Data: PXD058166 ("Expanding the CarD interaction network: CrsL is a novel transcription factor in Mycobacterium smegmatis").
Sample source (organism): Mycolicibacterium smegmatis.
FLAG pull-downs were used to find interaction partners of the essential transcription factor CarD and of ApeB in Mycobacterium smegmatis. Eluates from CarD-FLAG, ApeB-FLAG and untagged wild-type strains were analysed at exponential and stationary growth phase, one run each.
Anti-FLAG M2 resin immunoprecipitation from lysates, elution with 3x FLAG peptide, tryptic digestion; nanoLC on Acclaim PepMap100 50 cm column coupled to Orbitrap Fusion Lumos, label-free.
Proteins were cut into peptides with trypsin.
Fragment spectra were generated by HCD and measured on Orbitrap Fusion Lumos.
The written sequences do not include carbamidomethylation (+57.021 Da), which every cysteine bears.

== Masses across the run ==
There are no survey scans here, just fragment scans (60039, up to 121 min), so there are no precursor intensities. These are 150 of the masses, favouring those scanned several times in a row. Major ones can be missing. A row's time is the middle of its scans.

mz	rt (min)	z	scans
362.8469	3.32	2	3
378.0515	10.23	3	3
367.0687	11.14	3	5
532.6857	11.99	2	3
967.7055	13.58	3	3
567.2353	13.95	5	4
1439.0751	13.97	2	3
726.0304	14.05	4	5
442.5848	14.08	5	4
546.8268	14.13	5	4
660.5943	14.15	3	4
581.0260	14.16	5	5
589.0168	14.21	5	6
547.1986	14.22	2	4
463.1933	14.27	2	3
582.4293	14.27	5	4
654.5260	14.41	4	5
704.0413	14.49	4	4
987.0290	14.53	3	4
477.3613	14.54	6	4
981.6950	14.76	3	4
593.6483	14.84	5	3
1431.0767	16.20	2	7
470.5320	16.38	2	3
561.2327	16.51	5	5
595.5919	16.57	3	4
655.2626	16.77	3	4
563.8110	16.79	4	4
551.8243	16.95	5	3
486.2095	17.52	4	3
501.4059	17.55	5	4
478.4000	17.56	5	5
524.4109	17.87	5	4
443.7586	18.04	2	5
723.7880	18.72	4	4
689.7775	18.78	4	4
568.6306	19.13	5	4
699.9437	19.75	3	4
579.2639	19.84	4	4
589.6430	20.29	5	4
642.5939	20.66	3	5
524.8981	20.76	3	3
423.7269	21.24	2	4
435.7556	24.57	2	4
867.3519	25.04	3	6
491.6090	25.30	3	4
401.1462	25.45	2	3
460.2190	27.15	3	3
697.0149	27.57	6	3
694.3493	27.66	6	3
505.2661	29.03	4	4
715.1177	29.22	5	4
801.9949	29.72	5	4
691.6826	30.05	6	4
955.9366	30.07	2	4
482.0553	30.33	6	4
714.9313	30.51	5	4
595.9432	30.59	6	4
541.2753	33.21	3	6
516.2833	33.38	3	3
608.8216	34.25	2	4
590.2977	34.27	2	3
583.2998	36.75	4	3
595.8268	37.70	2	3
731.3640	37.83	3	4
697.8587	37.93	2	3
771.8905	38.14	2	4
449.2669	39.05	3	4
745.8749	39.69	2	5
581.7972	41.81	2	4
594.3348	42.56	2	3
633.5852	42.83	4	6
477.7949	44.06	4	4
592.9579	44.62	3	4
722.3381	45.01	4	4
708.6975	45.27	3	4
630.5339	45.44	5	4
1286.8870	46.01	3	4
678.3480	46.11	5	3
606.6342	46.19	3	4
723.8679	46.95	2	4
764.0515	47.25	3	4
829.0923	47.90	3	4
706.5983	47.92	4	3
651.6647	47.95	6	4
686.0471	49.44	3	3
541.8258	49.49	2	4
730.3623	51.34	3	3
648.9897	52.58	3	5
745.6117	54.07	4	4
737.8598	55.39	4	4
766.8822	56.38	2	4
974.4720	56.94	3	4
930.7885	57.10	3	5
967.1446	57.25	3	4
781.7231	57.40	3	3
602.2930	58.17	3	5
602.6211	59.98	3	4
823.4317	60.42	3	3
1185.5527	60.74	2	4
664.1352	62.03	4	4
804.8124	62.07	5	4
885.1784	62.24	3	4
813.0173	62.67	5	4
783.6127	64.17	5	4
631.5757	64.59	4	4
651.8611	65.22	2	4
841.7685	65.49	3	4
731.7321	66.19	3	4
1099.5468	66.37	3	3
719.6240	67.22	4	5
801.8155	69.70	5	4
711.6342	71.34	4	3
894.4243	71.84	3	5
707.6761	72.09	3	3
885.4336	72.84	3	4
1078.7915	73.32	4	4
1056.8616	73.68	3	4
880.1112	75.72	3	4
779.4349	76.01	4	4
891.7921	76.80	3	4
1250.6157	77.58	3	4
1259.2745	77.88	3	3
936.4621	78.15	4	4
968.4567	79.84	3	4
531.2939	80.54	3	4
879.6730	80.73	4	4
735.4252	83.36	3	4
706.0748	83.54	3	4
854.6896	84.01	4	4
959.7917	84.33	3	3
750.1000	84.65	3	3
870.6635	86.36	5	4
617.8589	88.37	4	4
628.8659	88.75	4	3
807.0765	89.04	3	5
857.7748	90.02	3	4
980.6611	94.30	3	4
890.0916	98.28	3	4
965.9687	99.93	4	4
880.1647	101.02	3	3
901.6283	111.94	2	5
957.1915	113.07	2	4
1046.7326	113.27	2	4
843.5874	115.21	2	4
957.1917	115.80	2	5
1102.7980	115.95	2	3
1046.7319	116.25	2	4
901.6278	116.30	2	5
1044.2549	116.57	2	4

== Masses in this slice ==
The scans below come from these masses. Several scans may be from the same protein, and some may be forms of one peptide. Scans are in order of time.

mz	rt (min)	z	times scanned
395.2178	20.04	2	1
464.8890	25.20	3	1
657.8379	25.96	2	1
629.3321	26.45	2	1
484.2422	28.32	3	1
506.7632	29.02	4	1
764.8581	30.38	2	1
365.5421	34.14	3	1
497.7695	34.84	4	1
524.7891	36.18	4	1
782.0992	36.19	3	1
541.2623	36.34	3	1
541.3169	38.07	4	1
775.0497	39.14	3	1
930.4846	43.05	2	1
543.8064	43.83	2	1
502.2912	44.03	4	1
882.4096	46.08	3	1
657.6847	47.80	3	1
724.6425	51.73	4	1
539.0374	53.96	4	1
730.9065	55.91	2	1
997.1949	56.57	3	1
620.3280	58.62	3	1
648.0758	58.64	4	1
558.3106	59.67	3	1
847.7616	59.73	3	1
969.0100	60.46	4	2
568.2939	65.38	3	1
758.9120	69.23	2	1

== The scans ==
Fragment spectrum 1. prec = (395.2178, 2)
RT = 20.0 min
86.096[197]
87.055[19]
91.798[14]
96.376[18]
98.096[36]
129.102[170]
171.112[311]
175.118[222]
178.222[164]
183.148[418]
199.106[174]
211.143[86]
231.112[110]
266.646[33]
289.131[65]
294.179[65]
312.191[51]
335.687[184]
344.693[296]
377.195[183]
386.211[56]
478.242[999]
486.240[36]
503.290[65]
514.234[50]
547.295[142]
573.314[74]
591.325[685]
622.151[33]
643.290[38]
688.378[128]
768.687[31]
Best hit: TPLTAMR - firm
Source protein: histidine kinase (MSMEG_5663, A0R408)
Peaks accounted for: 86.096 -> immonium L/I, 171.112 -> a2, 175.118 -> y1, 183.148 -> internal PL-CO, 199.106 -> b2, 211.143 -> internal PL, 231.112 -> y4-NH3^2+, 289.131 -> y2-NH3, 294.179 -> b3-H2O, 312.191 -> b3, 335.687 -> y6-H2O^2+, 344.693 -> y6^2+, 377.195 -> y3, 386.211 -> prec-H2O^2+, 478.242 -> y4, 573.314 -> y5-H2O, 591.325 -> y5, 688.378 -> y6

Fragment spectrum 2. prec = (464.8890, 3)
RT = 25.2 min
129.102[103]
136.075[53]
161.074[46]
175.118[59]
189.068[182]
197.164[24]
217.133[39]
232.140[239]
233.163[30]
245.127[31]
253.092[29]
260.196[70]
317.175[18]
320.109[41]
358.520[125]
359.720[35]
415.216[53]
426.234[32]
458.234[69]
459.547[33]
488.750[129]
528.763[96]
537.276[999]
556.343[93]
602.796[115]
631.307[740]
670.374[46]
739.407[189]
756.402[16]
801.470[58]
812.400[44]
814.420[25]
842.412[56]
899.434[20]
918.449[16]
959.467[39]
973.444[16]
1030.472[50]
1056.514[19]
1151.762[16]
Best hit: MGMPFNRTPEGR - firm
Source protein: Succinate dehydrogenase flavoprotein subunit (sdhA, I7FYK4)
Peaks accounted for: 161.074 -> a2, 175.118 -> y1, 189.068 -> b2, 217.133 -> internal PF-CO, 232.140 -> y2, 245.127 -> internal PF, 320.109 -> b3, 358.520 -> y9^3+, 415.216 -> y7^2+, 458.234 -> y4, 488.750 -> y8^2+, 528.763 -> y9-NH3^2+, 537.276 -> y9^2+, 602.796 -> y10^2+, 631.307 -> y11^2+, 812.400 -> y7-NH3, 959.467 -> y8-NH3, 1056.514 -> y9-NH3

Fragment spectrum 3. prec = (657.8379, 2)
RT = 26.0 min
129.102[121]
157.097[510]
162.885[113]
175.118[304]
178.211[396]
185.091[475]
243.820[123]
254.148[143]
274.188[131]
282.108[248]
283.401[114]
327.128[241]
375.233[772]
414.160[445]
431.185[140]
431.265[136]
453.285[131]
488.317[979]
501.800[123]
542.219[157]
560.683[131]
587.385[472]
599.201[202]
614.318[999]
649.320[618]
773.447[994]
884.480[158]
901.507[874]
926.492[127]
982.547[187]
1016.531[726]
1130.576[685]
Best hit: SPNDQDAVITVR - firm
Source protein: histidine kinase (MSMEG_5663, A0R408)
Peaks accounted for: 157.097 -> a2, 175.118 -> y1, 185.091 -> b2, 274.188 -> y2, 282.108 -> b3-NH3, 327.128 -> internal PND, 375.233 -> y3, 414.160 -> b4, 488.317 -> y4, 542.219 -> b5, 587.385 -> y5, 614.318 -> y11^2+, 649.320 -> prec-NH3^2+, 773.447 -> y7, 884.480 -> y8-NH3, 901.507 -> y8, 1016.531 -> y9, 1130.576 -> y10

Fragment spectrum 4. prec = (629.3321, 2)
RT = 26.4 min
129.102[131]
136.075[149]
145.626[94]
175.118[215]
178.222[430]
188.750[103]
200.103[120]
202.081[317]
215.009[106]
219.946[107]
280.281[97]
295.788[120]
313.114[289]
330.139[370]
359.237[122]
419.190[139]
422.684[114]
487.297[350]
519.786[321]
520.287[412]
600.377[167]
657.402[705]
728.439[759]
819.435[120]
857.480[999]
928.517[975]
Best hit: SNQAEAGIQALR - firm
Source protein: Cell division protein FtsZ (ftsZ, I7GBM4)
Peaks accounted for: 175.118 -> y1, 200.103 -> internal QA, 202.081 -> b2, 313.114 -> b3-NH3, 330.139 -> b3, 359.237 -> y3, 487.297 -> y4, 519.786 -> y10-H2O^2+, 520.287 -> y10-H2O^2+ isotope, 600.377 -> y5, 657.402 -> y6, 728.439 -> y7, 857.480 -> y8, 928.517 -> y9

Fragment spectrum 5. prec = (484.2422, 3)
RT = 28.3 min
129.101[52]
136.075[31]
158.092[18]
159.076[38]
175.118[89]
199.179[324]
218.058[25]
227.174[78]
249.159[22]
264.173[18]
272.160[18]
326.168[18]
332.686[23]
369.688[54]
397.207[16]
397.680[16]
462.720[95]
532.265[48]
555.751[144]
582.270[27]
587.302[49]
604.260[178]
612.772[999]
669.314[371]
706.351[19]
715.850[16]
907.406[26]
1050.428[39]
Best hit: LLNGEGERFMER - firm
Source protein: Succinate dehydrogenase flavoprotein subunit (sdhA, I7FYK4)
Peaks accounted for: 158.092 -> y1-NH3, 175.118 -> y1, 199.179 -> a2, 227.174 -> b2, 369.688 -> y5^2+, 462.720 -> y7^2+, 555.751 -> y9^2+, 582.270 -> y4, 604.260 -> y10-NH3^2+, 612.772 -> y10^2+, 669.314 -> y11^2+, 907.406 -> y7-NH3

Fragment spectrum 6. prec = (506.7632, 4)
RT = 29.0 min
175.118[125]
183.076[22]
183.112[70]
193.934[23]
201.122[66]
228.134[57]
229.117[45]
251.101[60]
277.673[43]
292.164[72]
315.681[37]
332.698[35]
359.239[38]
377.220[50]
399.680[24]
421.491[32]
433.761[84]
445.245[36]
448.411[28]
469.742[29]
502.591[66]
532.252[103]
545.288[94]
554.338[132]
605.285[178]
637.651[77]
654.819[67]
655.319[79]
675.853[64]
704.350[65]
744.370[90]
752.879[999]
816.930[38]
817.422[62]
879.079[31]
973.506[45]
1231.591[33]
Best hit: LDYKPVVQTRYEPMER - firm
Source protein: Succinate dehydrogenase flavoprotein subunit (sdhA, I7FYK4)
Peaks accounted for: 175.118 -> y1, 201.122 -> a2, 228.134 -> internal VQ, 229.117 -> b2, 292.164 -> internal YK, 532.252 -> y4, 605.285 -> y9^2+, 637.651 -> y15^3+, 654.819 -> y10^2+, 655.319 -> y10^2+ isotope, 704.350 -> y11^2+, 744.370 -> y12-NH3^2+, 752.879 -> y12^2+, 816.930 -> y13^2+

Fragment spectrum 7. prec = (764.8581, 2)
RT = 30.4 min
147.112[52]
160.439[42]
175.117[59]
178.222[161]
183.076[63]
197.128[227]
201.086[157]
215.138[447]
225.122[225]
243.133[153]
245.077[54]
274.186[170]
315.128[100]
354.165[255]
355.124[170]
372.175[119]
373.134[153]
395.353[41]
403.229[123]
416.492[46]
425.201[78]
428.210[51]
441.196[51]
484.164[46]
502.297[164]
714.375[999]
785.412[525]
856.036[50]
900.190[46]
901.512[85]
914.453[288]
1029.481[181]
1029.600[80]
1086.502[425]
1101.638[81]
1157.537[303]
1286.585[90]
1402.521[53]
Best hit: EIEAGDEAPDVEVR - firm
Source protein: histidine kinase (MSMEG_5663, A0R408)
Peaks accounted for: 175.117 -> y1, 183.076 -> internal EA-H2O, 201.086 -> internal EA, 215.138 -> a2, 225.122 -> b2-H2O, 243.133 -> b2, 245.077 -> internal DE, 274.186 -> y2, 354.165 -> b3-H2O, 372.175 -> b3, 373.134 -> internal EAGD, 403.229 -> y3, 425.201 -> b4-H2O, 441.196 -> internal PDVE, 502.297 -> y4, 714.375 -> y6, 785.412 -> y7, 914.453 -> y8, 1029.481 -> y9, 1086.502 -> y10, 1157.537 -> y11, 1286.585 -> y12

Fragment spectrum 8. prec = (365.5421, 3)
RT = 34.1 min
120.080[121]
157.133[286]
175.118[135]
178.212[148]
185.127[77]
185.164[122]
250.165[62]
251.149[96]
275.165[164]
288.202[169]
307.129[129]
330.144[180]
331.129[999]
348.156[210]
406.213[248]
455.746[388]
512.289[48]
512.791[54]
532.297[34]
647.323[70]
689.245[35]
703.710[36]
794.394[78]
Best hit: ALVFDRFAR - firm
Source protein: histidine kinase (MSMEG_5663, A0R408)
Peaks accounted for: 120.080 -> immonium F, 157.133 -> a2, 175.118 -> y1, 185.127 -> b2, 275.165 -> y4^2+, 406.213 -> y6^2+, 455.746 -> y7^2+, 512.289 -> y8^2+, 512.791 -> y8^2+ isotope, 532.297 -> y4-NH3, 647.323 -> y5-NH3, 794.394 -> y6-NH3

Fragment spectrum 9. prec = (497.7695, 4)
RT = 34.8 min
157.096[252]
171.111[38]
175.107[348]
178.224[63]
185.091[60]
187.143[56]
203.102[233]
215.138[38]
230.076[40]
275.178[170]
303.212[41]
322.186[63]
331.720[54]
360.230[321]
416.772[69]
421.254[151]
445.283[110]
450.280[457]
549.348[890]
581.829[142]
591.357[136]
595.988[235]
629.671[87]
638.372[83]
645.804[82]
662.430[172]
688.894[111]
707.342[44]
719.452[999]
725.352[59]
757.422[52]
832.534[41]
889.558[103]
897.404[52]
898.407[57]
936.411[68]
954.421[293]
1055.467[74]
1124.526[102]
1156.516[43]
Best hit: TTSNAHTLTGDGLGIVFRK - firm
Source protein: Succinate dehydrogenase flavoprotein subunit (sdhA, I7FYK4)
Peaks accounted for: 171.111 -> internal GL, 175.107 -> a2, 185.091 -> b2-H2O, 187.143 -> internal TL-CO, 203.102 -> b2, 215.138 -> internal TL, 230.076 -> internal GDG, 275.178 -> y4^2+, 303.212 -> y2, 331.720 -> y5^2+, 360.230 -> y6^2+, 416.772 -> y7^2+, 445.283 -> y8^2+, 450.280 -> y3, 549.348 -> y4, 581.829 -> y11^2+, 595.988 -> y17^3+, 629.671 -> y18^3+, 638.372 -> y12^2+, 662.430 -> y5, 688.894 -> y13^2+, 719.452 -> y6, 757.422 -> y14^2+, 832.534 -> y7, 889.558 -> y8, 1156.516 -> b12

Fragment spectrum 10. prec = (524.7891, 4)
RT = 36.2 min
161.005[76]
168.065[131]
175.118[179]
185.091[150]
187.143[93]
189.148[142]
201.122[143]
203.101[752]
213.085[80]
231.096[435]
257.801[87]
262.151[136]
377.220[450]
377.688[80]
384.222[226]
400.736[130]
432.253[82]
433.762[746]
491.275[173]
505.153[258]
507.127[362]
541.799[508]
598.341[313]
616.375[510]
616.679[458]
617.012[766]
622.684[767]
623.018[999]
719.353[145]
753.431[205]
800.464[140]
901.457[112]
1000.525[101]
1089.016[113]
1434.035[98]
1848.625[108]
Best hit: TEETLKQALTDIHALKER - firm
Source protein: Succinate dehydrogenase flavoprotein subunit (sdhA, I7FYK4)
Peaks accounted for: 175.118 -> y1, 203.101 -> a2, 213.085 -> b2-H2O, 231.096 -> b2, 377.220 -> y6^2+, 432.253 -> y3, 433.762 -> y7^2+, 491.275 -> y8^2+, 541.799 -> y9^2+, 598.341 -> y10^2+, 616.375 -> y5, 622.684 -> y16^3+, 623.018 -> y16^3+ isotope, 753.431 -> y6, 901.457 -> b8

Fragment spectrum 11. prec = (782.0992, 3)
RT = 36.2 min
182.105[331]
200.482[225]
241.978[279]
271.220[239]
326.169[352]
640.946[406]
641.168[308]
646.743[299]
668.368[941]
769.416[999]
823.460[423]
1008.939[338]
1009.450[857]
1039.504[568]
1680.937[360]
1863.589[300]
Best hit: no confident match

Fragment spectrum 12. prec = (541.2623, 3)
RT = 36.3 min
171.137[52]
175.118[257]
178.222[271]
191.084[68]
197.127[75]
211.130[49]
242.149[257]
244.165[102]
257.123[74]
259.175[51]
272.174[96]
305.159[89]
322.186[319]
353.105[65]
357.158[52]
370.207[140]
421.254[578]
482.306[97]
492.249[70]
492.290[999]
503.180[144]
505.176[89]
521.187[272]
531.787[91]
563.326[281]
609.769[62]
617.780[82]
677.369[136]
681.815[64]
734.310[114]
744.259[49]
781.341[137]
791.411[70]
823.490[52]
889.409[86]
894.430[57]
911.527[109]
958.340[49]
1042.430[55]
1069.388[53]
Best hit: GALQQSMDNNAAVFR - firm
Source protein: Succinate dehydrogenase flavoprotein subunit (sdhA, I7FYK4)
Peaks accounted for: 175.118 -> y1, 211.130 -> y3^2+, 242.149 -> b3, 257.123 -> internal QQ, 305.159 -> y2-NH3, 322.186 -> y2, 370.207 -> b4, 421.254 -> y3, 492.290 -> y4, 563.326 -> y5, 617.780 -> y11-H2O^2+, 677.369 -> y6, 681.815 -> y12-H2O^2+, 791.411 -> y7, 889.409 -> y8-NH3

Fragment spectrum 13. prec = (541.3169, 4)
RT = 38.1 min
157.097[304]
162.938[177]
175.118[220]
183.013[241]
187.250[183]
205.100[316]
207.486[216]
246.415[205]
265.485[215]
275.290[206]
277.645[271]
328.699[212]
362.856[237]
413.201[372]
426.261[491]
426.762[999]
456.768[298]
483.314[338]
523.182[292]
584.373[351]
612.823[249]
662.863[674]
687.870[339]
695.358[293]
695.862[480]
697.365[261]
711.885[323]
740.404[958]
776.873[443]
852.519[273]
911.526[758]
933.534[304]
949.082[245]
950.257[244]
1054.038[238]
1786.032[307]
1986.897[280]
Best hit: KLGALTVGVVTRPFSFEGKR - good
Source protein: Cell division protein FtsZ (ftsZ, I7GBM4)
Peaks accounted for: 175.118 -> y1, 584.373 -> b6, 612.823 -> y10^2+, 711.885 -> y12^2+, 740.404 -> y13^2+

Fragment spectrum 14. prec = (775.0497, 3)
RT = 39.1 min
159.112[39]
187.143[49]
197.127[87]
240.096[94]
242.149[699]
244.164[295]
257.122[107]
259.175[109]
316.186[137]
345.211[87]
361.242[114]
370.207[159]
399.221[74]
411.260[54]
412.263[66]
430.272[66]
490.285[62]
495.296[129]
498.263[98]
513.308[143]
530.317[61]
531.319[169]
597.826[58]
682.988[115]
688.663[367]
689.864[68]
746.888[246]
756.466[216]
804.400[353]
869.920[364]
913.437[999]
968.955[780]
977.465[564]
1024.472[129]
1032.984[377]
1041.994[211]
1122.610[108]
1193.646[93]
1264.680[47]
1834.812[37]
Compared with scan 12, this peptide measures about 701.36 Da heavier. Recurring here: scan 12's b3 and b4. Moved by the same mass: scan 12's y3 to 1122.610 (y9 here), y4 to 1193.646 (y10 here), y5 to 1264.680 (y11 here).
Best hit: GALQQSMDNNAAVFRTEETLK - firm
Source protein: Succinate dehydrogenase flavoprotein subunit (sdhA, I7FYK4)
Peaks accounted for: 242.149 -> b3, 257.122 -> internal QQ, 361.242 -> y3, 370.207 -> b4, 490.285 -> y4, 498.263 -> b5, 689.864 -> y12^2+, 746.888 -> y13^2+, 804.400 -> y14^2+, 869.920 -> y15^2+, 913.437 -> y16^2+, 968.955 -> y17-NH3^2+, 977.465 -> y17^2+, 1032.984 -> y18-NH3^2+, 1122.610 -> y9, 1193.646 -> y10, 1264.680 -> y11

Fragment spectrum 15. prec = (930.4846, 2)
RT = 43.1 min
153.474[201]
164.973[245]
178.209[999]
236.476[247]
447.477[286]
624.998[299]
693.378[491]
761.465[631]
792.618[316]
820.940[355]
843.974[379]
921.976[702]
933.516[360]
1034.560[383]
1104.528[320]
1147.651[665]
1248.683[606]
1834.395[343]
Best hit: TTSNAHTLTGDGLGIVFR - good
Source protein: Succinate dehydrogenase flavoprotein subunit (sdhA, I7FYK4)
Peaks accounted for: 693.378 -> y13^2+, 761.465 -> y7, 921.976 -> prec-NH3^2+, 933.516 -> y9, 1034.560 -> y10, 1147.651 -> y11, 1248.683 -> y12

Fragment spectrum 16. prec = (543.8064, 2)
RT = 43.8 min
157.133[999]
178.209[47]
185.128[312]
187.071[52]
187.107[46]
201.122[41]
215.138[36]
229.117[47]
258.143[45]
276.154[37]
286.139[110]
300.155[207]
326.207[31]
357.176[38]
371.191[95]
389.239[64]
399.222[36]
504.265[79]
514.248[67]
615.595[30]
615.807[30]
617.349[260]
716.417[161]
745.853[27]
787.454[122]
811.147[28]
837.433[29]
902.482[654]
Best hit: AIDAVLDLEK - firm
Source protein: Succinate dehydrogenase flavoprotein subunit (sdhA, I7FYK4)
Peaks accounted for: 157.133 -> a2, 185.128 -> b2, 187.071 -> internal DA, 201.122 -> internal ID-CO, 229.117 -> internal ID, 258.143 -> y2-H2O, 276.154 -> y2, 286.139 -> internal DAV, 300.155 -> b3, 371.191 -> b4, 389.239 -> y3, 399.222 -> internal IDAV, 504.265 -> y4, 617.349 -> y5, 716.417 -> y6, 787.454 -> y7, 902.482 -> y8

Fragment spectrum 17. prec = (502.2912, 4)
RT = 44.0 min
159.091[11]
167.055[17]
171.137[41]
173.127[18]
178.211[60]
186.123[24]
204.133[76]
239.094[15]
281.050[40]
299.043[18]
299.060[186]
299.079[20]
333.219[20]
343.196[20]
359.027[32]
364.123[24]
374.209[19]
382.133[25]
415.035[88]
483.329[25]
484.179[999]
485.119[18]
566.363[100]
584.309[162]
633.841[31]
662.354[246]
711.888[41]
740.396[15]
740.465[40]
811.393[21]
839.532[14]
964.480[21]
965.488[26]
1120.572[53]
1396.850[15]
Best hit: KLGALTVGVVTRPFSFEGK - good
Source protein: Cell division protein FtsZ (ftsZ, I7GBM4)
Peaks accounted for: 186.123 -> y2-H2O, 204.133 -> y2, 333.219 -> b7-H2O^2+, 343.196 -> internal GALT, 483.329 -> b5, 566.363 -> b6-H2O, 584.309 -> y10^2+, 633.841 -> y11^2+, 662.354 -> y12^2+, 711.888 -> y13^2+, 740.465 -> b8, 811.393 -> y7, 839.532 -> b9

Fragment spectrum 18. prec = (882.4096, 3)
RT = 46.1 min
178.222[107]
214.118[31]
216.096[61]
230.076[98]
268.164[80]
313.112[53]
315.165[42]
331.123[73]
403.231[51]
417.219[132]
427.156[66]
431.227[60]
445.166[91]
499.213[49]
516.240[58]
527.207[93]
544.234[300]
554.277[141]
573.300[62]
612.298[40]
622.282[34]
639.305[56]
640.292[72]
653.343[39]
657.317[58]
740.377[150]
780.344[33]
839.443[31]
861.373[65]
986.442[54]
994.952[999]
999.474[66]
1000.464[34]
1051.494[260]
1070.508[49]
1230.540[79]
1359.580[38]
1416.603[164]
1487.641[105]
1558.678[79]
Best hit: DNTNVIPGLYAAGECACVSVHGANR - firm
Source protein: Succinate dehydrogenase flavoprotein subunit (sdhA, I7FYK4)
Peaks accounted for: 214.118 -> internal NV, 216.096 -> internal NT, 230.076 -> b2, 268.164 -> internal IPG, 313.112 -> b3-H2O, 315.165 -> internal TNV, 331.123 -> b3, 417.219 -> y4, 427.156 -> b4-H2O, 431.227 -> internal PGLY, 445.166 -> b4, 516.240 -> a5, 527.207 -> b5-NH3, 544.234 -> b5, 554.277 -> y5, 573.300 -> internal PGLYAA, 639.305 -> b6-H2O, 640.292 -> b6-NH3, 653.343 -> y6, 657.317 -> b6, 740.377 -> y7, 839.443 -> y8, 861.373 -> y16^2+, 986.442 -> y19-NH3^2+, 994.952 -> y19^2+, 999.474 -> y9, 1051.494 -> y20^2+, 1070.508 -> y10, 1230.540 -> y11, 1359.580 -> y12, 1416.603 -> y13, 1487.641 -> y14, 1558.678 -> y15

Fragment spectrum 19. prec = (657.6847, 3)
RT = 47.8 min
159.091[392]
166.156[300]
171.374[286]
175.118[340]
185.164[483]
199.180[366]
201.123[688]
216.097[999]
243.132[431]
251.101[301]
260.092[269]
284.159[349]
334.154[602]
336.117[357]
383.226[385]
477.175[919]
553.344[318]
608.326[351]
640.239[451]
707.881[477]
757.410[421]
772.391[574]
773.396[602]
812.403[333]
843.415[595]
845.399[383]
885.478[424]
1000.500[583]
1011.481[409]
Best hit: TNLEVLSTLDLPDEQRK - good
Source protein: histidine kinase (MSMEG_5663, A0R408)
Peaks accounted for: 216.097 -> b2, 707.881 -> y12^2+, 757.410 -> b7, 772.391 -> y6, 885.478 -> y7, 1000.500 -> y8

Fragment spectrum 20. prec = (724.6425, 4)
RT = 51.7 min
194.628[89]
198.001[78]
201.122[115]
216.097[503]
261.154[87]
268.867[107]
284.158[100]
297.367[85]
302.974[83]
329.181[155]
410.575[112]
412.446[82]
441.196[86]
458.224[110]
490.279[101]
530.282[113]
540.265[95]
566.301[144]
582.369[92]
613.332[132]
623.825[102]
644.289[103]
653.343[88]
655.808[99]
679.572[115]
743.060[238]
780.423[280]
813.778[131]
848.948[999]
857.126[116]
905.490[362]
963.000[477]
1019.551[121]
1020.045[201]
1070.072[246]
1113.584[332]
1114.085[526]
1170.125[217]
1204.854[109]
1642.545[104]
Best hit: TNLEVLSTLDLPDEQRKEVVNDVIR - good
Source protein: histidine kinase (MSMEG_5663, A0R408)
Peaks accounted for: 201.122 -> internal LS, 216.097 -> b2, 329.181 -> b3, 441.196 -> b4-NH3, 458.224 -> b4, 540.265 -> b5-NH3, 566.301 -> y14^3+, 653.343 -> b6-NH3, 780.423 -> y20^3+, 848.948 -> y14^2+, 905.490 -> y15^2+, 963.000 -> y16^2+, 1019.551 -> y17^2+, 1020.045 -> y17^2+ isotope, 1070.072 -> y18^2+, 1113.584 -> y19^2+, 1114.085 -> y19^2+ isotope, 1170.125 -> y20^2+

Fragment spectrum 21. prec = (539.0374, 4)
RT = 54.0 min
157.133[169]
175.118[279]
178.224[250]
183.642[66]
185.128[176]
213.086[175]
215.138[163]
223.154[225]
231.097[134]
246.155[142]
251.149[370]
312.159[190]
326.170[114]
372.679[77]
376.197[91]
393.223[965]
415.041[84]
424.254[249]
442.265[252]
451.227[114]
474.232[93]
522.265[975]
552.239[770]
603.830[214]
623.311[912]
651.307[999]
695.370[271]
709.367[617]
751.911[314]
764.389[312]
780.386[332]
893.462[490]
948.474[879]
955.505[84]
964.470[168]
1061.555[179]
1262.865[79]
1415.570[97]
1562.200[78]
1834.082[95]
Best hit: HLGEDVLEAKLPDITEFAR - firm
Source protein: Succinate dehydrogenase flavoprotein subunit (sdhA, I7FYK4)
Peaks accounted for: 175.118 -> y1, 213.086 -> internal PD, 215.138 -> internal IT, 223.154 -> a2, 231.097 -> internal TE, 246.155 -> y2, 251.149 -> b2, 312.159 -> y5^2+, 326.170 -> internal LPD, 376.197 -> y3-NH3, 393.223 -> y3, 442.265 -> internal LEAK, 522.265 -> y4, 552.239 -> b5, 623.311 -> y5, 651.307 -> b6, 695.370 -> y12^2+, 709.367 -> b13^2+, 751.911 -> y13^2+, 764.389 -> b7, 948.474 -> y8, 964.470 -> b9, 1061.555 -> y9

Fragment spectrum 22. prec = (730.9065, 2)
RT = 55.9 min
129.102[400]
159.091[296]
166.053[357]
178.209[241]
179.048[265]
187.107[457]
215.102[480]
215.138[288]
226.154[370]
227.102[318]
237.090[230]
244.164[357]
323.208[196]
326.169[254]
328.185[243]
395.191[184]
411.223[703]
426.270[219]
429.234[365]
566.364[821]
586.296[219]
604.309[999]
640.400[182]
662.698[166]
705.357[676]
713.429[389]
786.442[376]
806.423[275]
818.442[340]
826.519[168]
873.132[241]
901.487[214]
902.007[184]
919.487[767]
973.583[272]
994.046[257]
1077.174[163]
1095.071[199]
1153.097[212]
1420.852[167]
Best hit: DVLTITLTPKVTC - firm
Peaks accounted for: 179.048 -> y1, 187.107 -> a2, 215.102 -> b2, 215.138 -> internal LT, 226.154 -> internal PK, 328.185 -> b3, 411.223 -> b4-H2O, 426.270 -> internal TPKV, 429.234 -> b4, 586.296 -> y5-H2O, 604.309 -> y5, 705.357 -> y6, 818.442 -> y7, 919.487 -> y8

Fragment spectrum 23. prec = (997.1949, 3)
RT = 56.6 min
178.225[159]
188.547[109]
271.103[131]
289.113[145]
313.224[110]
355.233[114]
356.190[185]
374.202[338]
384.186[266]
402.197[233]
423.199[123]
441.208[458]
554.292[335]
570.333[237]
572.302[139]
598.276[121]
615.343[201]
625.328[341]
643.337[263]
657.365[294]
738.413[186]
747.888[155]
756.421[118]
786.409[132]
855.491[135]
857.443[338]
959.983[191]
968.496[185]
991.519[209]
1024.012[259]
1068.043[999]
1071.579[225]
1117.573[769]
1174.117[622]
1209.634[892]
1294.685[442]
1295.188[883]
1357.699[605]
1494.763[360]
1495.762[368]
Best hit: SGSGLGLALVAQQAELHGGTATLAESPLGGAR - good
Source protein: histidine kinase (MSMEG_5663, A0R408)
Peaks accounted for: 271.103 -> b4-H2O, 289.113 -> b4, 355.233 -> internal LGLA, 374.202 -> a5, 384.186 -> b5-H2O, 402.197 -> b5, 441.208 -> b6-H2O, 554.292 -> b7-H2O, 570.333 -> y6, 572.302 -> b7, 615.343 -> a8, 625.328 -> b8-H2O, 643.337 -> b8, 657.365 -> y7, 738.413 -> b9-H2O, 747.888 -> y16^2+, 756.421 -> b9, 786.409 -> y8, 855.491 -> b10, 857.443 -> y9, 959.983 -> y20-NH3^2+, 968.496 -> y20^2+, 991.519 -> prec-NH3^3+, 1024.012 -> y21-NH3^2+, 1068.043 -> y22^2+, 1071.579 -> y11, 1117.573 -> y23^2+, 1174.117 -> y24^2+, 1209.634 -> y25^2+, 1294.685 -> y27^2+, 1295.188 -> y27^2+ isotope, 1357.699 -> y15, 1494.763 -> y16, 1495.762 -> y16 isotope

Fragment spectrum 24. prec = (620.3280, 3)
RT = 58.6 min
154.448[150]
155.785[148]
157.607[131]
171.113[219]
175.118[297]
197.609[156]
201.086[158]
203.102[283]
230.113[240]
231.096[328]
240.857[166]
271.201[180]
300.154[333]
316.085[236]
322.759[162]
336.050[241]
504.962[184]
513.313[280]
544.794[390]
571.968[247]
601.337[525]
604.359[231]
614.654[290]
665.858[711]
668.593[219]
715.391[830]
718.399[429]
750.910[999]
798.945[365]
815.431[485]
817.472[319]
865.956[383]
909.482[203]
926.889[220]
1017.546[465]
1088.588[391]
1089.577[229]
Best hit: GATEAVEIAEAVNGMLKR - firm
Source protein: histidine kinase (MSMEG_5663, A0R408)
Peaks accounted for: 171.113 -> internal AV, 175.118 -> y1, 201.086 -> internal EA, 203.102 -> internal TE-CO, 230.113 -> b3, 231.096 -> internal TE, 300.154 -> internal EAV, 544.794 -> y10^2+, 601.337 -> y11^2+, 604.359 -> y5, 614.654 -> prec-NH3^3+, 665.858 -> y12^2+, 715.391 -> y13^2+, 718.399 -> y6, 750.910 -> y14^2+, 815.431 -> y15^2+, 817.472 -> y7, 865.956 -> y16^2+, 1017.546 -> y9, 1088.588 -> y10

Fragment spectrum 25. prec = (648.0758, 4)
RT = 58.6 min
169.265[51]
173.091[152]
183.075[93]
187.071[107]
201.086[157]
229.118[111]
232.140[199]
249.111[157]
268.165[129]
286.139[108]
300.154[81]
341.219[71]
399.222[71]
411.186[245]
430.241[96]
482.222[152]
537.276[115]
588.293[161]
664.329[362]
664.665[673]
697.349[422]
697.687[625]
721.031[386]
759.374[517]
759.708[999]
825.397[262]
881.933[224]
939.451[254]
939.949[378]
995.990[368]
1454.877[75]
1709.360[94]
Best hit: EAIDAVLDLEKMGMPFNRTPEGR - good
Source protein: Succinate dehydrogenase flavoprotein subunit (sdhA, I7FYK4)
Peaks accounted for: 173.091 -> a2, 183.075 -> b2-H2O, 187.071 -> internal DA, 201.086 -> b2, 229.118 -> internal ID, 232.140 -> y2, 286.139 -> internal DAV, 300.154 -> internal AID, 399.222 -> internal IDAV, 411.186 -> b4-H2O, 482.222 -> b5-H2O, 537.276 -> y9^2+, 588.293 -> y15^3+, 664.329 -> y17^3+, 664.665 -> y17^3+ isotope, 697.349 -> y18^3+, 697.687 -> y18^3+ isotope, 721.031 -> y19^3+, 759.374 -> y20^3+, 759.708 -> y20^3+ isotope, 825.397 -> y14^2+, 881.933 -> y15^2+, 939.451 -> y16^2+, 939.949 -> y16^2+ isotope, 995.990 -> y17^2+

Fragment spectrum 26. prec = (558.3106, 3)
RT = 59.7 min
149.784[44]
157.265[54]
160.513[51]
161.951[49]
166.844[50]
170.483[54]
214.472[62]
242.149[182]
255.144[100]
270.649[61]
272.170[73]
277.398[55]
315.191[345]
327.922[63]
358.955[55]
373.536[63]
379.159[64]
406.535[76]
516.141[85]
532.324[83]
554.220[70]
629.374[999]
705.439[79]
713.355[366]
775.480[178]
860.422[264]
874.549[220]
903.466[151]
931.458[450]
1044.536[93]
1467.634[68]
Best hit: RLDEAAGFAIPFLPR - good
Source protein: histidine kinase (MSMEG_5663, A0R408)
Peaks accounted for: 255.144 -> y2-NH3, 272.170 -> y2, 315.191 -> y5^2+, 532.324 -> y4, 629.374 -> y5, 713.355 -> b7, 860.422 -> b8, 903.466 -> a9, 931.458 -> b9, 1044.536 -> b10

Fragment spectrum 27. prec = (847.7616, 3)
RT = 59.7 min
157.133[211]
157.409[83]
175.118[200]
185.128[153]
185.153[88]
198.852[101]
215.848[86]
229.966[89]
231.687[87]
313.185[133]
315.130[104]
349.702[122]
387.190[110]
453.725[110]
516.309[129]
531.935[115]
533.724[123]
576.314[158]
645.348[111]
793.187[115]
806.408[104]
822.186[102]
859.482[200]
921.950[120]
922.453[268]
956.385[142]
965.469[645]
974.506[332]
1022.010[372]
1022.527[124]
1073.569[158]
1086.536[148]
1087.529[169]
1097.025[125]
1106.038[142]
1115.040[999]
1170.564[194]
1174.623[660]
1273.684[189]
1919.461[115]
Best hit: LAQGELSTTDDHVTVDITELLDR - firm
Source protein: histidine kinase (MSMEG_5663, A0R408)
Peaks accounted for: 157.133 -> a2, 175.118 -> y1, 185.128 -> b2, 313.185 -> b3, 315.130 -> internal QGE, 516.309 -> y4, 645.348 -> y5, 859.482 -> y7, 921.950 -> y16^2+, 965.469 -> y17^2+, 974.506 -> y8, 1022.010 -> y18^2+, 1073.569 -> y9, 1086.536 -> y19^2+, 1106.038 -> y20-H2O^2+, 1115.040 -> y20^2+, 1170.564 -> y21-NH3^2+, 1174.623 -> y10, 1273.684 -> y11

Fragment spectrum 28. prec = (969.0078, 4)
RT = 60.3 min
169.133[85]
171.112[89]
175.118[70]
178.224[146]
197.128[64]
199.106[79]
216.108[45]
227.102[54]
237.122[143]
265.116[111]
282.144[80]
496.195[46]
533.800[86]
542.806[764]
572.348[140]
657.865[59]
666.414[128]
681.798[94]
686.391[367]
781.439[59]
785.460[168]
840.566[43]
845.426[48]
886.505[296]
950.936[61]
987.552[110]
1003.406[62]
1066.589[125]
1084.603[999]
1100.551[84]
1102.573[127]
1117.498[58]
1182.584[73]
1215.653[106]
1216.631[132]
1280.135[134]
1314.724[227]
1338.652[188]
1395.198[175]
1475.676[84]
Best hit: TYLGVDPVKELVPVYPTCHYVMGGIPTTVNGQVLR - good
Source protein: Succinate dehydrogenase flavoprotein subunit (sdhA, I7FYK4)
Peaks accounted for: 169.133 -> internal PV-CO, 171.112 -> internal LG, 175.118 -> y1, 197.128 -> internal PV, 199.106 -> internal PT, 237.122 -> a2, 265.116 -> b2, 496.195 -> internal PTCH, 533.800 -> y10-H2O^2+, 542.806 -> y10^2+, 572.348 -> y5, 657.865 -> b12^2+, 666.414 -> internal PVKELV, 686.391 -> y6, 785.460 -> y7, 886.505 -> y8, 987.552 -> y9, 1066.589 -> y10-H2O, 1084.603 -> y10, 1100.551 -> y20^2+, 1102.573 -> b10, 1215.653 -> b11, 1280.135 -> y23^2+, 1314.724 -> b12, 1338.652 -> b24^2+, 1395.198 -> b25^2+

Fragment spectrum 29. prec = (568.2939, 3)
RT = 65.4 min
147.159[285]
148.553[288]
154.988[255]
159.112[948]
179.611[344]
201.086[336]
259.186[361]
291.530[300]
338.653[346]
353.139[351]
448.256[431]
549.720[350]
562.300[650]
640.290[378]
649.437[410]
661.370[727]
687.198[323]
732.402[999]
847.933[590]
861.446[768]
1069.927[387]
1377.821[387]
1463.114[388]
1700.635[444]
Relative to scan 24, the neutral mass is about 156.10 Da lighter. Shifted by that mass: that scan's y5 to 448.256 (y4 here), y6 to 562.300 (y5 here), y7 to 661.370 (y6 here), y9 to 861.446 (y8 here).
Best hit: GATEAVEIAEAVNGMLK - good
Source protein: histidine kinase (MSMEG_5663, A0R408)
Peaks accounted for: 448.256 -> y4, 562.300 -> y5, 640.290 -> b7-H2O, 661.370 -> y6, 732.402 -> y7, 861.446 -> y8

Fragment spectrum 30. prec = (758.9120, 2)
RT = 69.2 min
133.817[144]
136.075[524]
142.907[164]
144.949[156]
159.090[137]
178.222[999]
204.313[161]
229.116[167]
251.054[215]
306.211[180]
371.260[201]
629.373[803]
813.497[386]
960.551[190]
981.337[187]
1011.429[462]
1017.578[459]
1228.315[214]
Best hit: LDEAAGFAIPFLPR - good
Source protein: histidine kinase (MSMEG_5663, A0R408)
Peaks accounted for: 229.116 -> b2, 629.373 -> y5, 813.497 -> y7, 960.551 -> y8, 1017.578 -> y9

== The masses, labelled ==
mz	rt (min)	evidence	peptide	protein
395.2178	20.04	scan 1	TPLTAMR	histidine kinase (A0R408)
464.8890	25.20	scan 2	MGMPFNRTPEGR	sdhA
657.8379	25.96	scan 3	SPNDQDAVITVR	histidine kinase (A0R408)
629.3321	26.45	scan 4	SNQAEAGIQALR	ftsZ
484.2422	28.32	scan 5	LLNGEGERFMER	sdhA
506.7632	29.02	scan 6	LDYKPVVQTRYEPMER	sdhA
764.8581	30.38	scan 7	EIEAGDEAPDVEVR	histidine kinase (A0R408)
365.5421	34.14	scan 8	ALVFDRFAR	histidine kinase (A0R408)
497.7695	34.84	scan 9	TTSNAHTLTGDGLGIVFRK	sdhA
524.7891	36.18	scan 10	TEETLKQALTDIHALKER	sdhA
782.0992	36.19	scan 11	unknown	-
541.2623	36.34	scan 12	GALQQSMDNNAAVFR	sdhA
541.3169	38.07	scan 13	KLGALTVGVVTRPFSFEGKR	ftsZ
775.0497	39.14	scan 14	GALQQSMDNNAAVFRTEETLK	sdhA
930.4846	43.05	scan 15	TTSNAHTLTGDGLGIVFR	sdhA
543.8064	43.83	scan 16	AIDAVLDLEK	sdhA
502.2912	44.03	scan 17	KLGALTVGVVTRPFSFEGK	ftsZ
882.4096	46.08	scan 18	DNTNVIPGLYAAGECACVSVHGANR	sdhA
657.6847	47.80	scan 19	TNLEVLSTLDLPDEQRK	histidine kinase (A0R408)
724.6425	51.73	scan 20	TNLEVLSTLDLPDEQRKEVVNDVIR	histidine kinase (A0R408)
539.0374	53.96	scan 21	HLGEDVLEAKLPDITEFAR	sdhA
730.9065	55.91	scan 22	DVLTITLTPKVTC	-
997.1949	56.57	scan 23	SGSGLGLALVAQQAELHGGTATLAESPLGGAR	histidine kinase (A0R408)
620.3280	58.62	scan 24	GATEAVEIAEAVNGMLKR	histidine kinase (A0R408)
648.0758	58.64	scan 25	EAIDAVLDLEKMGMPFNRTPEGR	sdhA
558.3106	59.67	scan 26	RLDEAAGFAIPFLPR	histidine kinase (A0R408)
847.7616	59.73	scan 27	LAQGELSTTDDHVTVDITELLDR	histidine kinase (A0R408)
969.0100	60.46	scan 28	TYLGVDPVKELVPVYPTCHYVMGGIPTTVNGQVLR	sdhA
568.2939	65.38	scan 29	GATEAVEIAEAVNGMLK	histidine kinase (A0R408)
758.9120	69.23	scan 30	LDEAAGFAIPFLPR	histidine kinase (A0R408)

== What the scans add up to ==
- Scans 1, 3, 7, 8, 19, 20, 23, 24, 26, 27, 29 and 30: 12 peptides of histidine kinase (MSMEG_5663, A0R408). These scans cover residues 52-66, 74-85, 185-216, 244-275, 290-312, 391-399 and 406-437 of its 446 residues.
- Scans 2, 5, 6, 9, 10, 12, 14, 15, 16, 18, 21, 25 and 28: 13 peptides of Succinate dehydrogenase flavoprotein subunit (sdhA, I7FYK4). These scans cover residues 89-111, 212-230, 265-276, 317-395, 456-488 and 567-582 of its 584 residues.
- Scans 4, 13 and 17: 3 peptides of Cell division protein FtsZ (ftsZ, I7GBM4). These scans cover residues 143-162 and 164-175 of its 408 residues.